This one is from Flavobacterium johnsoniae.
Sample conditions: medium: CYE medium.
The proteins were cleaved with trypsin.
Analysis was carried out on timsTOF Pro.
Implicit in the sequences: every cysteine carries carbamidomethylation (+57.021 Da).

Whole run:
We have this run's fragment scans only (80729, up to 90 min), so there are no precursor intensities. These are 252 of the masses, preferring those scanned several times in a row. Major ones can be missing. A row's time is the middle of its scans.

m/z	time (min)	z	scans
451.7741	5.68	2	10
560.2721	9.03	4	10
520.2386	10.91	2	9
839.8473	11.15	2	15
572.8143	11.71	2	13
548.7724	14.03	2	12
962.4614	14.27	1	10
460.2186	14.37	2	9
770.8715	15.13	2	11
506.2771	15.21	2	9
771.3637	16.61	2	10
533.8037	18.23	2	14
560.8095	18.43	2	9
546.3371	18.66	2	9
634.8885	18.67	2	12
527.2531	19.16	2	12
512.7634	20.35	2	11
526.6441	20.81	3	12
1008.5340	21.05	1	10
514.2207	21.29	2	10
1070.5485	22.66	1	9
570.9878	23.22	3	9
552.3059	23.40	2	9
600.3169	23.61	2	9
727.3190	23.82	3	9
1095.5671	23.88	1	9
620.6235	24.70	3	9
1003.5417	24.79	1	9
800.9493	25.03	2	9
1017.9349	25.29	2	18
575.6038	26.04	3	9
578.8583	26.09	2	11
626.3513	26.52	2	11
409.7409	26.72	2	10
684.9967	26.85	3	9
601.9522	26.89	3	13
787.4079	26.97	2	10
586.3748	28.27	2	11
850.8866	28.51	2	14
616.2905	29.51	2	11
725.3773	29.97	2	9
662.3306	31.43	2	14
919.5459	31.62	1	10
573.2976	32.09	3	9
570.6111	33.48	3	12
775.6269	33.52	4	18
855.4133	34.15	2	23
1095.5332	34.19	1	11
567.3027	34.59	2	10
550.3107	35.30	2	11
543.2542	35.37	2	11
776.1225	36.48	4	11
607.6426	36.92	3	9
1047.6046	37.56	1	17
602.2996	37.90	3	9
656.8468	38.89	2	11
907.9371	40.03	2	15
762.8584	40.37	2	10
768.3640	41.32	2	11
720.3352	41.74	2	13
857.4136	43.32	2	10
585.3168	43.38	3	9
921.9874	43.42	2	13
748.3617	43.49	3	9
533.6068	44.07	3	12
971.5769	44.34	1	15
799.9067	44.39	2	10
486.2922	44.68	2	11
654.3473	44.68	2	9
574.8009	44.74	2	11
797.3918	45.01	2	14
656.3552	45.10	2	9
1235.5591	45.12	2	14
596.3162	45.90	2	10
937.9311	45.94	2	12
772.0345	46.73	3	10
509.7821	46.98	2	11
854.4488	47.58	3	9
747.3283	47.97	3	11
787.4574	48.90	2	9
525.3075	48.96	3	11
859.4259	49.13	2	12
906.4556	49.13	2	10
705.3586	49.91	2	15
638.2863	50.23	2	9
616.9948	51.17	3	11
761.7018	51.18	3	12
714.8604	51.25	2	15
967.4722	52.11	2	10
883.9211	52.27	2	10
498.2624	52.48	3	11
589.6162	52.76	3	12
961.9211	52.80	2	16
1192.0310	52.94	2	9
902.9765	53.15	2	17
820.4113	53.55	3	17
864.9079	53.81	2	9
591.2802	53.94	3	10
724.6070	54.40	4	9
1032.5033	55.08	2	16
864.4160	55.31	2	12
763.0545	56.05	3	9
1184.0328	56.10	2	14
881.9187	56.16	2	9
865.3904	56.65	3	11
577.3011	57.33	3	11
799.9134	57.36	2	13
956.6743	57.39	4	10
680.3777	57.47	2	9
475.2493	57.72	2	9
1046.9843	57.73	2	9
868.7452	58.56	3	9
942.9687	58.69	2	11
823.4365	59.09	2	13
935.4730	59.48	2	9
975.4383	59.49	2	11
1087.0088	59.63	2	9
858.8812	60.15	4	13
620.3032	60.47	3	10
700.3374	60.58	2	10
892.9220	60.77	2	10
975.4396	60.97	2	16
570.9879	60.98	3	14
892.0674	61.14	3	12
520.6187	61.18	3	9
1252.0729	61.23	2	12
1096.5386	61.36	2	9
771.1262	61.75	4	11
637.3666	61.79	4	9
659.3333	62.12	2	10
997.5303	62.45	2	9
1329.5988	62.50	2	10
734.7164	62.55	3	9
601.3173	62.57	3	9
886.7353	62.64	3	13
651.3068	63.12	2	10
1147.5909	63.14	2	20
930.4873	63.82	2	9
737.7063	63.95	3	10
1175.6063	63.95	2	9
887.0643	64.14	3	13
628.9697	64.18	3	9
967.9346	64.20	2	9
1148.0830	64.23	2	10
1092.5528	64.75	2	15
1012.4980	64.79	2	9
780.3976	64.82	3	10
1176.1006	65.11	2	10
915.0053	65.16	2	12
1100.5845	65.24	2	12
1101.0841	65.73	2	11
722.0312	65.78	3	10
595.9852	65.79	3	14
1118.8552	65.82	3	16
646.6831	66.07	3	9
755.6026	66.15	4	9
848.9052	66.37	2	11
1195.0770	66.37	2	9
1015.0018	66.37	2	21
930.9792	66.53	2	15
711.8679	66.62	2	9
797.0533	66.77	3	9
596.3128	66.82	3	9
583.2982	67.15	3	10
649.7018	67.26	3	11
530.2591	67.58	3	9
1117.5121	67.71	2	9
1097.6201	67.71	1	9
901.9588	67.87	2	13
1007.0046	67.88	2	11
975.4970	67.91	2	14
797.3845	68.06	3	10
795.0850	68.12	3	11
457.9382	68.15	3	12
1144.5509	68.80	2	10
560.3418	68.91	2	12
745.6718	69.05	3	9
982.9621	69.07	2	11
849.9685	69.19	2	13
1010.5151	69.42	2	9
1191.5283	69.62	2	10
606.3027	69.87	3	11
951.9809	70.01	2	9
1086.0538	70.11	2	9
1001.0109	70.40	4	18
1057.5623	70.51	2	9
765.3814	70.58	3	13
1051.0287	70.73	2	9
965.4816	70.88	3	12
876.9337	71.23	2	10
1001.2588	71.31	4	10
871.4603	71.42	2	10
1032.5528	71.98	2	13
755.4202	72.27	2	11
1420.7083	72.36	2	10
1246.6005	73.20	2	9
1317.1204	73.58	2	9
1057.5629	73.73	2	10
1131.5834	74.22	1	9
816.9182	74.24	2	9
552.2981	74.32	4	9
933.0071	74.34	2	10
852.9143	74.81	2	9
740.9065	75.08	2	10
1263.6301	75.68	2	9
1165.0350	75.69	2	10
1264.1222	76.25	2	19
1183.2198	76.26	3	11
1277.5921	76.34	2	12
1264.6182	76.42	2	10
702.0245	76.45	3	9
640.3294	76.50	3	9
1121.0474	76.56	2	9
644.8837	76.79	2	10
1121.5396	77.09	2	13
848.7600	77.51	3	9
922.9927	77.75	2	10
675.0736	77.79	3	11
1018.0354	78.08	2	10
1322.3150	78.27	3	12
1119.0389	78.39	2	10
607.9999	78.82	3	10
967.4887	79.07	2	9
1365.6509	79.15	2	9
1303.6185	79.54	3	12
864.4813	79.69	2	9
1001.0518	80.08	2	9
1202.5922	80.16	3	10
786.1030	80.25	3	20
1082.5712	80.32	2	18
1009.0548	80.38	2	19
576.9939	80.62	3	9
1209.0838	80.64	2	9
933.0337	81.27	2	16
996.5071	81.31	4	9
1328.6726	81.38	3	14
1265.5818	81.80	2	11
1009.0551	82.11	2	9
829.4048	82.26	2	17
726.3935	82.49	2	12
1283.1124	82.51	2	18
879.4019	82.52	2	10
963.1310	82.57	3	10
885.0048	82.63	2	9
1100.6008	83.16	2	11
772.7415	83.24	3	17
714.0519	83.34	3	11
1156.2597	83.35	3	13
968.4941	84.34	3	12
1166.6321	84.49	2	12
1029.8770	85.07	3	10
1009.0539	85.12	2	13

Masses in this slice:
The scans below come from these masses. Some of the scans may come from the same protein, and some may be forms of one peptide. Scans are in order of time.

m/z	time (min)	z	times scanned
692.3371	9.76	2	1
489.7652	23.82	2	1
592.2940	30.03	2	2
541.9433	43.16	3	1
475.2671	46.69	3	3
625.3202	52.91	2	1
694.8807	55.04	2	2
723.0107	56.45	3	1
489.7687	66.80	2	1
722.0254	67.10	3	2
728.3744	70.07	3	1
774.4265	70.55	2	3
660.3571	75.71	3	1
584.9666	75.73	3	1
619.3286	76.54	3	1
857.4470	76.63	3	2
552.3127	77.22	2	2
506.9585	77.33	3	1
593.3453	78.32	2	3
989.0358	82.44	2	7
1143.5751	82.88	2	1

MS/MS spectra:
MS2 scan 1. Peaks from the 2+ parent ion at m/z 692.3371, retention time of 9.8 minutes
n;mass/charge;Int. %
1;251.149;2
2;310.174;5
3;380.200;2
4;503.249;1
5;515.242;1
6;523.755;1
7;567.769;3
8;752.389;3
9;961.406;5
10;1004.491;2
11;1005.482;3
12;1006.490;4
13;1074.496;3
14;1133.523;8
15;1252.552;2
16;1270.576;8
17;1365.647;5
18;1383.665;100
Matches:
1. IHEHDNTNLYK, very high, 99%
Ion assignments: 251.149 b2 | 310.174 y2 | 380.200 b3 | 752.389 y6 | 961.406 b8 | 1004.491 y8 | 1074.496 b9 | 1133.523 y9 | 1252.552 y10-18 | 1270.576 y10 | 1383.665 precursor

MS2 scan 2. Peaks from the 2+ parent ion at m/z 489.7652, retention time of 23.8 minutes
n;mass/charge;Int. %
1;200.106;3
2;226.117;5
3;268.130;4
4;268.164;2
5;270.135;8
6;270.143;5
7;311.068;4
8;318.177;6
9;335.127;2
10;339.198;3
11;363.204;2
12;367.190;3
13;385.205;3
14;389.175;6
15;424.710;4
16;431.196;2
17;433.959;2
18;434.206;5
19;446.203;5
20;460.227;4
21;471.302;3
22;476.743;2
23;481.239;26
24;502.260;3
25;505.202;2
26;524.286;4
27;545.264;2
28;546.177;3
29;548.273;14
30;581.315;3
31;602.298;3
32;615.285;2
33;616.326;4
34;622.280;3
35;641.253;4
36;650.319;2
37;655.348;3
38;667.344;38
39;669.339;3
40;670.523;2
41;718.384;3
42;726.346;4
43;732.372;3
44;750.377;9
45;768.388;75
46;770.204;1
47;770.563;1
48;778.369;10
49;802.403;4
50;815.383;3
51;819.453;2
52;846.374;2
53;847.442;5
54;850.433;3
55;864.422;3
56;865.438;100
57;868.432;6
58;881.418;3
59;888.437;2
Matches:
1. LPTSVYGNK, very high, 99%
Ion assignments: 318.177 y3 | 385.205 int. PTSV | 424.710 y8-17(2+) | 481.239 y4 | 548.273 int. PTSVY | 650.319 y6-17 | 667.344 y6 | 718.384 b7 | 750.377 y7-18 | 768.388 y7 | 815.383 b8-17 | 847.442 y8-18 | 865.438 y8

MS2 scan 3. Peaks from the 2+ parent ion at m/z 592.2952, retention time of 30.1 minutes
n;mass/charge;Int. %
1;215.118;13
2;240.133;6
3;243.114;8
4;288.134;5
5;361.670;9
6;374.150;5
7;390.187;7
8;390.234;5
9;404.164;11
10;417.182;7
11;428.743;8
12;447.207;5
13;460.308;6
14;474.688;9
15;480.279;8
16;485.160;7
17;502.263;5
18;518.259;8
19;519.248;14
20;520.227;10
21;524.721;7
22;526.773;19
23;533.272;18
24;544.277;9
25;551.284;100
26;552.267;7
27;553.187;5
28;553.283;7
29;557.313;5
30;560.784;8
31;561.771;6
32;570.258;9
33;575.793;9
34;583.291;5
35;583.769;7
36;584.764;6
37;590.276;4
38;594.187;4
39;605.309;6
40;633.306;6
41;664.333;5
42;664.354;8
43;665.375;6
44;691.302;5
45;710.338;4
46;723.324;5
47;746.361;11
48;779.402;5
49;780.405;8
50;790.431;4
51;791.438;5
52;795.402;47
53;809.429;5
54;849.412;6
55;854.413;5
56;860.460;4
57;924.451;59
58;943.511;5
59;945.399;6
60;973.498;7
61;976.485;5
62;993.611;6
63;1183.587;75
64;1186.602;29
Matches:
1. MKEMIPSYGK, very high, 99%
Ion assignments: 243.114 b2-17 | 518.259 y9-17(2+) | 519.248 b9(2+) | 520.227 b4 | 526.773 y9(2+) | 533.272 y5-18 | 551.284 y5 | 583.291 precursor-18(2+) | 633.306 b5 | 664.354 y6 | 795.402 y7 | 924.451 y8 | 1183.587 precursor

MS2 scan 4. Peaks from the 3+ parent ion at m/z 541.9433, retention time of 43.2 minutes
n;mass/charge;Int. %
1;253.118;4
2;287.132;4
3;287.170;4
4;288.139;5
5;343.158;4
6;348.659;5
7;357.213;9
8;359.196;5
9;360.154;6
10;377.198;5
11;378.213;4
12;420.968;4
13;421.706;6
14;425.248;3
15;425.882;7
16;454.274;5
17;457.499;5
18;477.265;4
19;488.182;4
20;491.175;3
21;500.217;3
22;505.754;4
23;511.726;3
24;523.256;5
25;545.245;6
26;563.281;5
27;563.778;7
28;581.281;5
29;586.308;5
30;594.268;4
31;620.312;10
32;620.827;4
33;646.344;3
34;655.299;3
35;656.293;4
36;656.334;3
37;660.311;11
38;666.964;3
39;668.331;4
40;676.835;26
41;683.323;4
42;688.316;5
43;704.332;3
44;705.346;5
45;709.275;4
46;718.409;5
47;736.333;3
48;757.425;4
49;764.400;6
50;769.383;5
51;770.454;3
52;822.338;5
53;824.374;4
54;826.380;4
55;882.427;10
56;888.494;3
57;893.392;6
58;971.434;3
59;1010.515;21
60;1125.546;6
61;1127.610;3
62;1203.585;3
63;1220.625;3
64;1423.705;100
Matches:
1. SLANIDKNLDYETK, very high, 99%
Ion assignments: 357.213 int. IDK | 359.196 y3-18 | 377.198 y3 | 505.754 y8(2+) | 563.281 y9(2+) | 655.299 y5 | 668.331 y11-17(2+) | 676.835 y11(2+) | 882.427 y7 | 1010.515 y8 | 1125.546 y9 | 1220.625 y10-18 | 1423.705 y12

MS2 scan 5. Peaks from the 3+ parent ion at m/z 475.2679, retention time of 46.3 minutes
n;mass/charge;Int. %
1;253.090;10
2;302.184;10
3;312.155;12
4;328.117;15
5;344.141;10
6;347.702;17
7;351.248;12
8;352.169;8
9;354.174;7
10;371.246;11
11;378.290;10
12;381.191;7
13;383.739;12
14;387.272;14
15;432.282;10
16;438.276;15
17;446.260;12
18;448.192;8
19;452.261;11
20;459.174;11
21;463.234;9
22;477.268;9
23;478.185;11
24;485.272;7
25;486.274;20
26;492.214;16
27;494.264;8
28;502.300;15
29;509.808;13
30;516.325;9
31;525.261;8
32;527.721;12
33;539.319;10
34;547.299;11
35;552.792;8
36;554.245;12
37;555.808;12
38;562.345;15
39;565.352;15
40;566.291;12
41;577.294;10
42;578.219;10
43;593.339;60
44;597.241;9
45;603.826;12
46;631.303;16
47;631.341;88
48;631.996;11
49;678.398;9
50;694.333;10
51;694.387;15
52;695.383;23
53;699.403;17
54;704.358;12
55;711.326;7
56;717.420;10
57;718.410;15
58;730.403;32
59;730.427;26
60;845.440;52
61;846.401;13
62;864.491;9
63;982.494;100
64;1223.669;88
Matches:
1. SILKHDVEDLVR, very high, 99%
Ion assignments: 347.702 b6(2+) | 381.191 int. KHD | 387.272 y3 | 446.260 y11(3+) | 459.174 int. DVED | 485.272 y4-17 | 502.300 y4 | 555.808 y9(2+) | 562.345 b5-17 | 603.826 y10-17(2+) | 631.341 y5 | 694.387 b6 | 730.403 y6 | 845.440 y7 | 982.494 y8 | 1223.669 y10

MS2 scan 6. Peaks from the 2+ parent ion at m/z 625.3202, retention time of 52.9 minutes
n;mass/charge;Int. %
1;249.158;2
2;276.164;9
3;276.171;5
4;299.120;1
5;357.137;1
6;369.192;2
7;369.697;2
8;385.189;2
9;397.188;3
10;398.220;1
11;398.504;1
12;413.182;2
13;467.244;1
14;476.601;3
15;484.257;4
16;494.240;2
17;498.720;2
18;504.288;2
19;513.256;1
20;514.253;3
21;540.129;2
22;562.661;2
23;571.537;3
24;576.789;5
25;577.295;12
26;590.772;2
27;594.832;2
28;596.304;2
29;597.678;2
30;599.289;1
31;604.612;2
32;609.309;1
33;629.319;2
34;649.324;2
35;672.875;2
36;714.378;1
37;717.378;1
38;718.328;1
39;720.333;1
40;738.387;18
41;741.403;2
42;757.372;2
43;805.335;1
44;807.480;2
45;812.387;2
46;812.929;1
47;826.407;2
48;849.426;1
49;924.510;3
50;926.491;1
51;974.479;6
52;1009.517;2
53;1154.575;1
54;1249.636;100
Matches:
1. PPMSVPHIDTR, very high, 98%
Ion assignments: 276.164 y2 | 369.697 y6(2+) | 385.189 a4 | 413.182 b4 | 494.240 b5-18 | 576.789 y10(2+) | 609.309 b6 | 738.387 y6 | 974.479 b9 | 1249.636 precursor

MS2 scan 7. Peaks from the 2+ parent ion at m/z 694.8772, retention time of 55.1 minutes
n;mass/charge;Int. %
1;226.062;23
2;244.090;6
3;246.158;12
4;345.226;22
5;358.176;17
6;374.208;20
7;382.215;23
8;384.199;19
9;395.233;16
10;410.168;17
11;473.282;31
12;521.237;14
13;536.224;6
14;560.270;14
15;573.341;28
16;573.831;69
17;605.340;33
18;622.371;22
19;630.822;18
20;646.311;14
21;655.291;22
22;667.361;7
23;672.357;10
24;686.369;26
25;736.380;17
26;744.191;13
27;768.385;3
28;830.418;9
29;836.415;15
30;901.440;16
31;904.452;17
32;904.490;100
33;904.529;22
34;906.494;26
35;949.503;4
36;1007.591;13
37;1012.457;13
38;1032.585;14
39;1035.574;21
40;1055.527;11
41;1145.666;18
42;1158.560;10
Matches:
1. NELKPADYLLGR, high, 90%
Ion assignments: 244.090 b2 | 345.226 y3 | 560.270 int. PADYL | 573.341 y10(2+) | 686.369 precursor-17(2+) | 768.385 b7 | 904.490 y8 | 1032.585 y9 | 1145.666 y10

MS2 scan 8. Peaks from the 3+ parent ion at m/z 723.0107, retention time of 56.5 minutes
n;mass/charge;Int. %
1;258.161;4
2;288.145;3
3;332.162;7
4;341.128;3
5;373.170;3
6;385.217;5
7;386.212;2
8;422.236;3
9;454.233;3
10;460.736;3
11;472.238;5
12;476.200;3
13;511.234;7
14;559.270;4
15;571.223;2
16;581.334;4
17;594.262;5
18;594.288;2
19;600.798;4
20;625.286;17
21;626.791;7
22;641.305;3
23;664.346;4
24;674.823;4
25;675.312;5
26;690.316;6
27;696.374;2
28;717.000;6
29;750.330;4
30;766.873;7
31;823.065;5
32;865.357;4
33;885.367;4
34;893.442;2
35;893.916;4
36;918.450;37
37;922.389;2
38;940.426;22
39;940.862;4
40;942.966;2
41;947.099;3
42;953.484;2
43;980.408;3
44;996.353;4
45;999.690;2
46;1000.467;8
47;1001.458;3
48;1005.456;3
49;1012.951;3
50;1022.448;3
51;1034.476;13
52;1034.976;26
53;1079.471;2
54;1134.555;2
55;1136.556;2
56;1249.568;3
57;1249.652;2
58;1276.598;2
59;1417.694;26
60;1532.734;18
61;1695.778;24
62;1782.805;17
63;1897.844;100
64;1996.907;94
Matches:
1. VAVDSYDDRIDPVGACVGMK, very high, 99%
Ion assignments: 373.170 int. AVDS | 385.217 int. DRI | 454.233 b5-18 | 472.238 b5 | 511.234 b9(2+) | 559.270 b10-17(2+) | 625.286 b11(2+) | 717.000 precursor-18(3+) | 750.330 b7 | 766.873 y14(2+) | 865.357 b8 | 918.450 y9 | 940.426 y17-18(2+) | 1034.476 y19(2+) | 1034.976 y19(2+) iso1 | 1134.555 b10 | 1249.568 b11 | 1417.694 y13 | 1532.734 y14 | 1695.778 y15 | 1782.805 y16 | 1897.844 y17 | 1996.907 y18

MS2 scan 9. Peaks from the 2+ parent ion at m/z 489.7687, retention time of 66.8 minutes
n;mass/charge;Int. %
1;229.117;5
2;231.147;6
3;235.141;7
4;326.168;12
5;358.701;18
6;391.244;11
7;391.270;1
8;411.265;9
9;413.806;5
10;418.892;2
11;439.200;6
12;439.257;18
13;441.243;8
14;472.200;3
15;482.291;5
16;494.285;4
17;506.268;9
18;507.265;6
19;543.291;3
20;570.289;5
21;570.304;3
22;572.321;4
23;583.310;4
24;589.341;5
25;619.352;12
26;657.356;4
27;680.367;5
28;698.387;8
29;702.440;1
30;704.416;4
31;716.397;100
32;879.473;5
Matches:
1. VYPLDLMK, very high, 99%
Ion assignments: 235.141 a2 | 358.701 y6(2+) | 391.244 y3 | 439.257 int. PLDL | 506.268 y4 | 570.289 b5-18 | 570.304 int. PLDLM | 619.352 y5 | 698.387 y6-18 | 716.397 y6 | 879.473 y7

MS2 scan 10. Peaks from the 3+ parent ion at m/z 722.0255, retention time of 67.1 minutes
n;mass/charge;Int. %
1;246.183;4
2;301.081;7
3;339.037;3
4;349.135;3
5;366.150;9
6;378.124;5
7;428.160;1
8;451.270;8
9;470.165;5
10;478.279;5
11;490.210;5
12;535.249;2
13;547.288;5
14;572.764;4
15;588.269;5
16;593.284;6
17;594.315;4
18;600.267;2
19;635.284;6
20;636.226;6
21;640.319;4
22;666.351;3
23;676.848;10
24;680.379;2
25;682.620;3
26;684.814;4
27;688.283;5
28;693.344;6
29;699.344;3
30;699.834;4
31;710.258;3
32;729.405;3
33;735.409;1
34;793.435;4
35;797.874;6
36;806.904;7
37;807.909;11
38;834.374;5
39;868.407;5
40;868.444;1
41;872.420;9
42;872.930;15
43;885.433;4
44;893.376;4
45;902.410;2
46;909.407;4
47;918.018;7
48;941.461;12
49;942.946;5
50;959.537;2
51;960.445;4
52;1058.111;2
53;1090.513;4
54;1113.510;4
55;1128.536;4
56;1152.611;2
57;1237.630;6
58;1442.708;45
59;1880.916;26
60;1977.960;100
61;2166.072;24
Matches:
1. SVPHMSFVWGDKNVEYLR, very high, 99%
Ion assignments: 366.150 int. MSF | 451.270 y3 | 547.288 y9(2+) | 640.319 y10(2+) | 793.435 y6 | 806.904 y13(2+) | 872.420 y14(2+) | 885.433 b8 | 1128.536 b10 | 1880.916 y15 | 1977.960 y16

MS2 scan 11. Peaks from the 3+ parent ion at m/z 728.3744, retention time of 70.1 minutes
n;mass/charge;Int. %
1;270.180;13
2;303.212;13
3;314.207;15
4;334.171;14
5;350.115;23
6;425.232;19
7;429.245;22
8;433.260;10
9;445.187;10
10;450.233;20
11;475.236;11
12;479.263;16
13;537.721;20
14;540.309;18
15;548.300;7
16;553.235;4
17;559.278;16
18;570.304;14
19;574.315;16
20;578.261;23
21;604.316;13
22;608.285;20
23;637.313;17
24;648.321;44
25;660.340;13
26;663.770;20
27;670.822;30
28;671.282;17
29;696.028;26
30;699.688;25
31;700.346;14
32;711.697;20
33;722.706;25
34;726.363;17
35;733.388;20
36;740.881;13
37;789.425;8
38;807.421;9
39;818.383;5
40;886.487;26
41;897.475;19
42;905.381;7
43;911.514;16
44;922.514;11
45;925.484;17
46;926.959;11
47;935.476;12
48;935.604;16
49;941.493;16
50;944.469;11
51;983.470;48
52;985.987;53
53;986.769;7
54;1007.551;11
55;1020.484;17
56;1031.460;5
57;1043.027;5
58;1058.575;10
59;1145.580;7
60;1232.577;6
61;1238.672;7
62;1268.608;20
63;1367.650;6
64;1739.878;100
Matches:
1. VLTEPYLVDAVSYTEAEKR, high, 90%
Ion assignments: 303.212 y2 | 314.207 b3 | 425.232 b4-18 | 540.309 b5 | 722.706 precursor-17(3+) | 733.388 y6 | 740.881 y13(2+) | 926.959 y16-17(2+) | 935.476 y16(2+) | 983.470 y8 | 985.987 y17(2+) | 1268.608 y11

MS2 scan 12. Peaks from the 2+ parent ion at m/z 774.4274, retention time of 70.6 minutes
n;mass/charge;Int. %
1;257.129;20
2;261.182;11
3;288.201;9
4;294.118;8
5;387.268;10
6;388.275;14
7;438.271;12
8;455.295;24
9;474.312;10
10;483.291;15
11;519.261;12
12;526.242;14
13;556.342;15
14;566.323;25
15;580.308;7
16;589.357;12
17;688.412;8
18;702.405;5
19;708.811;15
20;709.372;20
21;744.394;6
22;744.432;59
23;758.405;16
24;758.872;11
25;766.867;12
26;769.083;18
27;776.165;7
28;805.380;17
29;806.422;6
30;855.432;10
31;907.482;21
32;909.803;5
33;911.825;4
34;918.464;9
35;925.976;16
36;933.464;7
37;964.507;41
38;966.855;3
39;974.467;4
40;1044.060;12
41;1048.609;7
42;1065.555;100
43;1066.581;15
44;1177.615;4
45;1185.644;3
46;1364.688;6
Matches:
1. LAGQLTGYELDVIR, very high, 99%
Ion assignments: 288.201 y2 | 387.268 y3 | 455.295 a5 | 483.291 b5 | 566.323 b6-18 | 709.372 y13-17(2+) | 744.432 y6 | 907.482 y7 | 933.464 b9 | 964.507 y8 | 1065.555 y9

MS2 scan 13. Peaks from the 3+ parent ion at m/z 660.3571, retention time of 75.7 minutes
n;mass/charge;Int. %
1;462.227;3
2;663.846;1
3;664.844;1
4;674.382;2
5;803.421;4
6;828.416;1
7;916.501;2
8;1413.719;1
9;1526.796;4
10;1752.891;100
Matches:
1. IIPELSWSHLEVLEASR, very high, 99%
Ion assignments: 462.227 y4 | 663.846 y11(2+) | 674.382 y6 | 803.421 y7 | 828.416 y14(2+) | 916.501 y8 | 1413.719 y12 | 1526.796 y13 | 1752.891 y15

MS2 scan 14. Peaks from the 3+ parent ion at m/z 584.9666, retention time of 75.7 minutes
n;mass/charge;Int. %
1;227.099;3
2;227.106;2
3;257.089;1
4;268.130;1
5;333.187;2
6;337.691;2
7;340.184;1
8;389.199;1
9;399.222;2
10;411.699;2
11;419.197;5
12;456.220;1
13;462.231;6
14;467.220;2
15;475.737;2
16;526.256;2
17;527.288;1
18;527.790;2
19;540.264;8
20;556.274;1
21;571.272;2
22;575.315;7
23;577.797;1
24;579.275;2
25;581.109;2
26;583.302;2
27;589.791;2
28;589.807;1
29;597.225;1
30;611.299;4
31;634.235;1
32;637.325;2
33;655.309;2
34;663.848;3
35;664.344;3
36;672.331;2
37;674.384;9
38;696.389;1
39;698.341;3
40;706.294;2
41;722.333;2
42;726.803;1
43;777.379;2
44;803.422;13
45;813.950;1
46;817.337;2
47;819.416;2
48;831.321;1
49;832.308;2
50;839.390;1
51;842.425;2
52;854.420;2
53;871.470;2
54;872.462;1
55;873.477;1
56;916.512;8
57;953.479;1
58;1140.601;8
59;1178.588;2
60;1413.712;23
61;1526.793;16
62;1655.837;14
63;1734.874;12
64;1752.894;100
Relative to scan 13, the neutral mass is about 226.17 Da lighter. The peaks in common include scan 13's y4, y6, y7, y8, y11(2+), y12 and y13.
Matches:
1. PELSWSHLEVLEASR, very high, 99%
Ion assignments: 227.106 b2 | 333.187 y3 | 337.691 y6(2+) | 340.184 b3 | 419.197 b7(2+) | 462.231 y4 | 475.737 b8(2+) | 527.288 y9(2+) | 540.264 b9(2+) | 575.315 y5 | 589.791 b10(2+) | 637.325 b11-18(2+) | 663.848 y11(2+) | 664.344 y11(2+) iso1 | 674.384 y6 | 698.341 y12-18(2+) | 803.422 y7 | 819.416 y14-18(2+) | 916.512 y8 | 1140.601 y10 | 1178.588 b10 | 1413.712 y12 | 1526.793 y13 | 1655.837 y14 | 1752.894 precursor

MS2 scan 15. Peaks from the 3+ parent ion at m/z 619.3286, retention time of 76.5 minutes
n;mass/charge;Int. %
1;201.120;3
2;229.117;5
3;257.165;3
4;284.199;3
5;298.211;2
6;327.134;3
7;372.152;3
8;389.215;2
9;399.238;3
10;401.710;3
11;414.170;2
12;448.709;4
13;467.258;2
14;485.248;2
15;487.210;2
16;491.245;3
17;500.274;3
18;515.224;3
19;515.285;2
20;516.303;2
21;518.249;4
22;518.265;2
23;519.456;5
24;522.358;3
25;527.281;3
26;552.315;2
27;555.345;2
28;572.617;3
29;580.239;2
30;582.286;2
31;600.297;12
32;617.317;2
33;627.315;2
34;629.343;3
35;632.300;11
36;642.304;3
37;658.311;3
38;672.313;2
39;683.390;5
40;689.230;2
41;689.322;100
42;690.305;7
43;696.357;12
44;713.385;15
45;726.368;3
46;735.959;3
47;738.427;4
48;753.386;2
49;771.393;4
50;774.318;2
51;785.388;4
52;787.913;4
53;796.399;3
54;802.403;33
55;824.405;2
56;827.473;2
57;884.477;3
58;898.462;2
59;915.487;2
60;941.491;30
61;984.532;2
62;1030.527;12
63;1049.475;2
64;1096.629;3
Matches:
1. AVLNSDILDIIGNENQK, very high, 99%
Ion assignments: 229.117 int. DI | 284.199 b3 | 372.152 int. ENQ | 389.215 y3 | 401.710 y7(2+) | 467.258 b5-18 | 518.265 y4 | 582.286 b6-18 | 600.297 b6 | 632.300 y5 | 689.322 y6 | 696.357 b7-17 | 713.385 b7 | 785.388 y7-17 | 802.403 y7 | 884.477 y16-17(2+) | 898.462 y8-17 | 915.487 y8 | 941.491 b9 | 1030.527 y9

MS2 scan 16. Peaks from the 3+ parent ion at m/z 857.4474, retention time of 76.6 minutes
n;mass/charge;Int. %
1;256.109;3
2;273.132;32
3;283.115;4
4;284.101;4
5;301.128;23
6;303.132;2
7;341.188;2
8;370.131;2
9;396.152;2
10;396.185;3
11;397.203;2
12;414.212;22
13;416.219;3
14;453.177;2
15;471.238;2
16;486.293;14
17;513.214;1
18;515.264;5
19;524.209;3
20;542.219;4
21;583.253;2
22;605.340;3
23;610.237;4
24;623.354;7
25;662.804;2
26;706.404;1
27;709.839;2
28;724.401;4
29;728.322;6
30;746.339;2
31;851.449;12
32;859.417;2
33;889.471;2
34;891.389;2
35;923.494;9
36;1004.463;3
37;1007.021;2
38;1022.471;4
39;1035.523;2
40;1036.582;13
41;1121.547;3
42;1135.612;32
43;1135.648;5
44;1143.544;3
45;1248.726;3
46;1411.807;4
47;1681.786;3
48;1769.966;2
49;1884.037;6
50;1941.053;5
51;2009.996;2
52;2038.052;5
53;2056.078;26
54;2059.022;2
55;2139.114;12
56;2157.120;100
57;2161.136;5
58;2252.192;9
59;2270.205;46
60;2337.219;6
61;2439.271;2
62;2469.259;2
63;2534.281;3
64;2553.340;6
Matches:
1. NWITNGNTASVYLVIAQTHPELK at M+1, high, 90%
Ion assignments: 273.132 a2 | 283.115 b2-18 | 284.101 b2-17 | 301.128 b2 | 414.212 b3 | 486.293 y4 | 515.264 b4 | 605.340 y5-18 | 623.354 y5 | 706.404 y12(2+) | 724.401 y6 | 851.449 precursor-17(3+) | 923.494 y8 | 1036.582 y9 | 1135.648 y10 | 1248.726 y11 | 1411.807 y12 | 1769.966 y16 | 1884.037 y17 | 1941.053 y18 | 2038.052 y19-17 | 2139.114 y20-17 | 2252.192 y21-17

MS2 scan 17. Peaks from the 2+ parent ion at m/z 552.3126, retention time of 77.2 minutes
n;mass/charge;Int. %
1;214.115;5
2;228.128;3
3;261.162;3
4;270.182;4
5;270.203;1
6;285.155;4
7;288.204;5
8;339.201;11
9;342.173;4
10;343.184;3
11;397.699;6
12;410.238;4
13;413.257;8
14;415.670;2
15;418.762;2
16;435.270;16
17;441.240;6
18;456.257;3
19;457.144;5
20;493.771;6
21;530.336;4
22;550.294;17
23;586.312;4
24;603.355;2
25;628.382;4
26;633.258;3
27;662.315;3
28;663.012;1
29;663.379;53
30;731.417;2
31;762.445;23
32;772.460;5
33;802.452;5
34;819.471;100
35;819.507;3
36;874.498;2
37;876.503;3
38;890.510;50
Matches: unknown

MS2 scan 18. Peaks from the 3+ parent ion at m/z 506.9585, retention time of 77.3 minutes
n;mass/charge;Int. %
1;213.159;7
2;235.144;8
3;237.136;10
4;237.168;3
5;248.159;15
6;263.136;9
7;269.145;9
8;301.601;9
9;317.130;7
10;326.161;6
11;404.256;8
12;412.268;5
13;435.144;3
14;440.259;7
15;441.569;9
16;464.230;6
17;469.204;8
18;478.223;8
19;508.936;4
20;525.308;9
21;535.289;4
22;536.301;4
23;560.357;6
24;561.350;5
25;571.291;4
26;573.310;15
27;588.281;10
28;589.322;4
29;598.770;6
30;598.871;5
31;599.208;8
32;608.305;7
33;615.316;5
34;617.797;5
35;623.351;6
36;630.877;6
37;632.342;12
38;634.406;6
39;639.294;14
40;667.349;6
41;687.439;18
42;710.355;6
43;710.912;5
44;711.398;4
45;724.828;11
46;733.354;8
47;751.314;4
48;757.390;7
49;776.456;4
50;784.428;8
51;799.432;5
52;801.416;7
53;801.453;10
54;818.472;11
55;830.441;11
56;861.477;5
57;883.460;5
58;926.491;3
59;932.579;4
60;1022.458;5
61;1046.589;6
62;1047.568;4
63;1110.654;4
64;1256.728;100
Matches:
1. VYPLDLMKEVIAK, high, 90%
Ion assignments: 235.144 a2 | 263.136 b2 | 687.439 y6 | 801.453 y7-17 | 818.472 y7 | 1046.589 y9 | 1256.728 y11

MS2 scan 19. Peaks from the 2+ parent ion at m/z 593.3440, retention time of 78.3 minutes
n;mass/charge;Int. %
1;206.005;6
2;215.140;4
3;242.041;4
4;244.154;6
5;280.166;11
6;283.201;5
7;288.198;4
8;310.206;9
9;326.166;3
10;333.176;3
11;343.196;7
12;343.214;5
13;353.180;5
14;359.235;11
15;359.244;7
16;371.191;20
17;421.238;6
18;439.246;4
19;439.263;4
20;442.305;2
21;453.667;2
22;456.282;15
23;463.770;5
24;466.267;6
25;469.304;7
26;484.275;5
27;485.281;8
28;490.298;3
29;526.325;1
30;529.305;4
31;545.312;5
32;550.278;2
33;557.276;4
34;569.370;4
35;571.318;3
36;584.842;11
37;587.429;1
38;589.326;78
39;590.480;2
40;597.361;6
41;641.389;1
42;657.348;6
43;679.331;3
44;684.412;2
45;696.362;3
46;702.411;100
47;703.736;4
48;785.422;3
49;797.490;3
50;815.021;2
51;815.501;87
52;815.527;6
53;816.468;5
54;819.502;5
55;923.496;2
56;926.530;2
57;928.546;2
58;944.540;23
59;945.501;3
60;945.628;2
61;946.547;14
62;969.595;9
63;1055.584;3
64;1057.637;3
Matches:
1. GALELITEALR, very high, 99%
Ion assignments: 215.140 int. IT | 288.198 y2 | 343.196 y6-17(2+) | 353.180 b4-18 | 359.244 y3 | 371.191 b4 | 456.282 a5 | 463.770 y8-18(2+) | 466.267 b5-18 | 469.304 int. LELI | 484.275 b5 | 571.318 y5-18 | 584.842 precursor-17(2+) | 589.326 y5 | 597.361 b6 | 684.412 y6-18 | 702.411 y6 | 797.490 y7-18 | 815.501 y7 | 926.530 y8-18 | 944.540 y8 | 1057.637 y9

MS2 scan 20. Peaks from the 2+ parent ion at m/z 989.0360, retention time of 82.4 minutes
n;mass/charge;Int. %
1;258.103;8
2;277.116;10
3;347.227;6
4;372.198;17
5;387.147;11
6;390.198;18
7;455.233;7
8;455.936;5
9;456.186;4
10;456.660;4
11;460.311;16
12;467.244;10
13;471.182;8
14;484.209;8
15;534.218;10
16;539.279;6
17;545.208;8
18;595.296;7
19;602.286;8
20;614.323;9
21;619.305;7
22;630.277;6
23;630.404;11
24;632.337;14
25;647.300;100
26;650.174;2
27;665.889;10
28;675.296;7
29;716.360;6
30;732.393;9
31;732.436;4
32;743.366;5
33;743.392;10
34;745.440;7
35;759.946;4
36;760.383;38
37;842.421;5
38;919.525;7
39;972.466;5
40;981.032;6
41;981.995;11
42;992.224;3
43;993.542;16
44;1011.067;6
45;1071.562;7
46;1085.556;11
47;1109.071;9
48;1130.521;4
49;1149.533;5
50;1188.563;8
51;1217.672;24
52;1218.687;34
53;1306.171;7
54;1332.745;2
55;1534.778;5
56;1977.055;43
Matches:
1. LFEQEIPEVFDGLITVK, high, 90%
Ion assignments: 277.116 int. FE | 347.227 y3 | 387.147 int. EQE | 390.198 b3 | 460.311 y4 | 534.218 int. FEQE | 619.305 a5 | 630.277 b5-17 | 647.300 b5 | 665.889 y12(2+) | 732.393 a6 | 743.366 b6-17 | 745.440 y7 | 760.383 b6 | 1085.556 b9 | 1217.672 y11 | 1977.055 precursor

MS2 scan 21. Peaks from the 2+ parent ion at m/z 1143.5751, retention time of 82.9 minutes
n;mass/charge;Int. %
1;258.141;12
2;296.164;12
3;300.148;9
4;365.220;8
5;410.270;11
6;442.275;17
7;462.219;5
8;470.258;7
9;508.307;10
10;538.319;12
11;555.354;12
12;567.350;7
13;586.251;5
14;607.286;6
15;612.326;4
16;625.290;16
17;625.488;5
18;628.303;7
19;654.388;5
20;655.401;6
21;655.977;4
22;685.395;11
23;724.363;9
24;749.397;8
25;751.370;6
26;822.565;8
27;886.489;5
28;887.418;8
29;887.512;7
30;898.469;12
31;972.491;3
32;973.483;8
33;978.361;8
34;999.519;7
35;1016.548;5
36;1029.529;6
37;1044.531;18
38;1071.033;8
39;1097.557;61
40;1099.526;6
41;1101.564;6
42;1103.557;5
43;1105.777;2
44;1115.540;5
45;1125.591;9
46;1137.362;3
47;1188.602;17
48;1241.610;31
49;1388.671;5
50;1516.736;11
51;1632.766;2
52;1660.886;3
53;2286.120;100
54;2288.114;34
Matches: no peptide assigned
Part of the spectrum fits: DLLQLADQFGSPLYVYDAEK (2+, m/z 1143.07): 462.219 y4 | 470.258 b4 | 887.418 y7 | 1044.531 b9 | 1097.557 y9 | 1101.564 b10 | 1241.610 y11 | 1388.671 y12 | 1516.736 y13

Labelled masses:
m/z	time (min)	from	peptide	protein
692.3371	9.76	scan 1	IHEHDNTNLYK	nusA
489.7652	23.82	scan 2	LPTSVYGNK	Glycosyltransferase family 9 (A5FL36)
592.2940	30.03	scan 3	MKEMIPSYGK	mqo
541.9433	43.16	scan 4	SLANIDKNLDYETK	Polyketide cyclase / dehydrase and lipid transport (A0A1M5J055)
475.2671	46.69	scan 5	SILKHDVEDLVR	nusA
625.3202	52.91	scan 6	PPMSVPHIDTR	mqo
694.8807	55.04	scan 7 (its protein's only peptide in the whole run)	NELKPADYLLGR	Dihydrofolate reductase (A0A1M5FST3) (rests on one peptide)
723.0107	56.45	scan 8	VAVDSYDDRIDPVGACVGMK	nusA
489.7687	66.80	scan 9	VYPLDLMK	Glycosyltransferase family 9 (A5FL36)
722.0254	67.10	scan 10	SVPHMSFVWGDKNVEYLR	mqo
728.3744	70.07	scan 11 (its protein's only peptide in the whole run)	VLTEPYLVDAVSYTEAEKR	DUF4494 domain-containing protein (A0A1M5FMG6) (rests on one peptide)
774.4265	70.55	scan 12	LAGQLTGYELDVIR	nusA
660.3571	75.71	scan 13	IIPELSWSHLEVLEASR	Polyketide cyclase / dehydrase and lipid transport (A0A1M5J055)
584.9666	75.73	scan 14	PELSWSHLEVLEASR	Polyketide cyclase / dehydrase and lipid transport (A0A1M5J055)
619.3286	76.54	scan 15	AVLNSDILDIIGNENQK	Glycosyltransferase family 9 (A5FL36)
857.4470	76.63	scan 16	NWITNGNTASVYLVIAQTHPELK at M+1	Cyclohex-1-ene-1-carbonyl-CoA dehydrogenase (A0A1M5LF86)
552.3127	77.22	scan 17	unknown	-
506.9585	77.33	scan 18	VYPLDLMKEVIAK	Glycosyltransferase family 9 (A5FL36)
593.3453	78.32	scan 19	GALELITEALR	Short-chain dehydrogenase (A0A1M5ICF3)
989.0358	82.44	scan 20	LFEQEIPEVFDGLITVK	nusA
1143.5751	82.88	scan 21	unknown	-

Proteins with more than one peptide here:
- Scans 1, 5, 8, 12 and 20: 5 peptides of Transcription termination/antitermination protein NusA (nusA, A0A1M5G7I2). These scans cover residues 121-131, 211-227, 239-258, 330-343 and 384-395 of its 417 residues.
- Scans 2, 9, 15 and 18: 4 peptides of Glycosyltransferase family 9 (Fjoh_1046, A5FL36). These scans cover residues 154-170, 184-196 and 302-310 of its 335 residues.
- Scans 3, 6 and 10: 3 peptides of Probable malate:quinone oxidoreductase (mqo, A5FGX2). These scans cover residues 115-132, 299-309 and 465-474 of its 497 residues.
- Scans 4, 13 and 14: 3 peptides of Polyketide cyclase / dehydrase and lipid transport (SAMN05444388_102329, A0A1M5J055). These scans cover residues 164-177 and 304-320 of its 393 residues.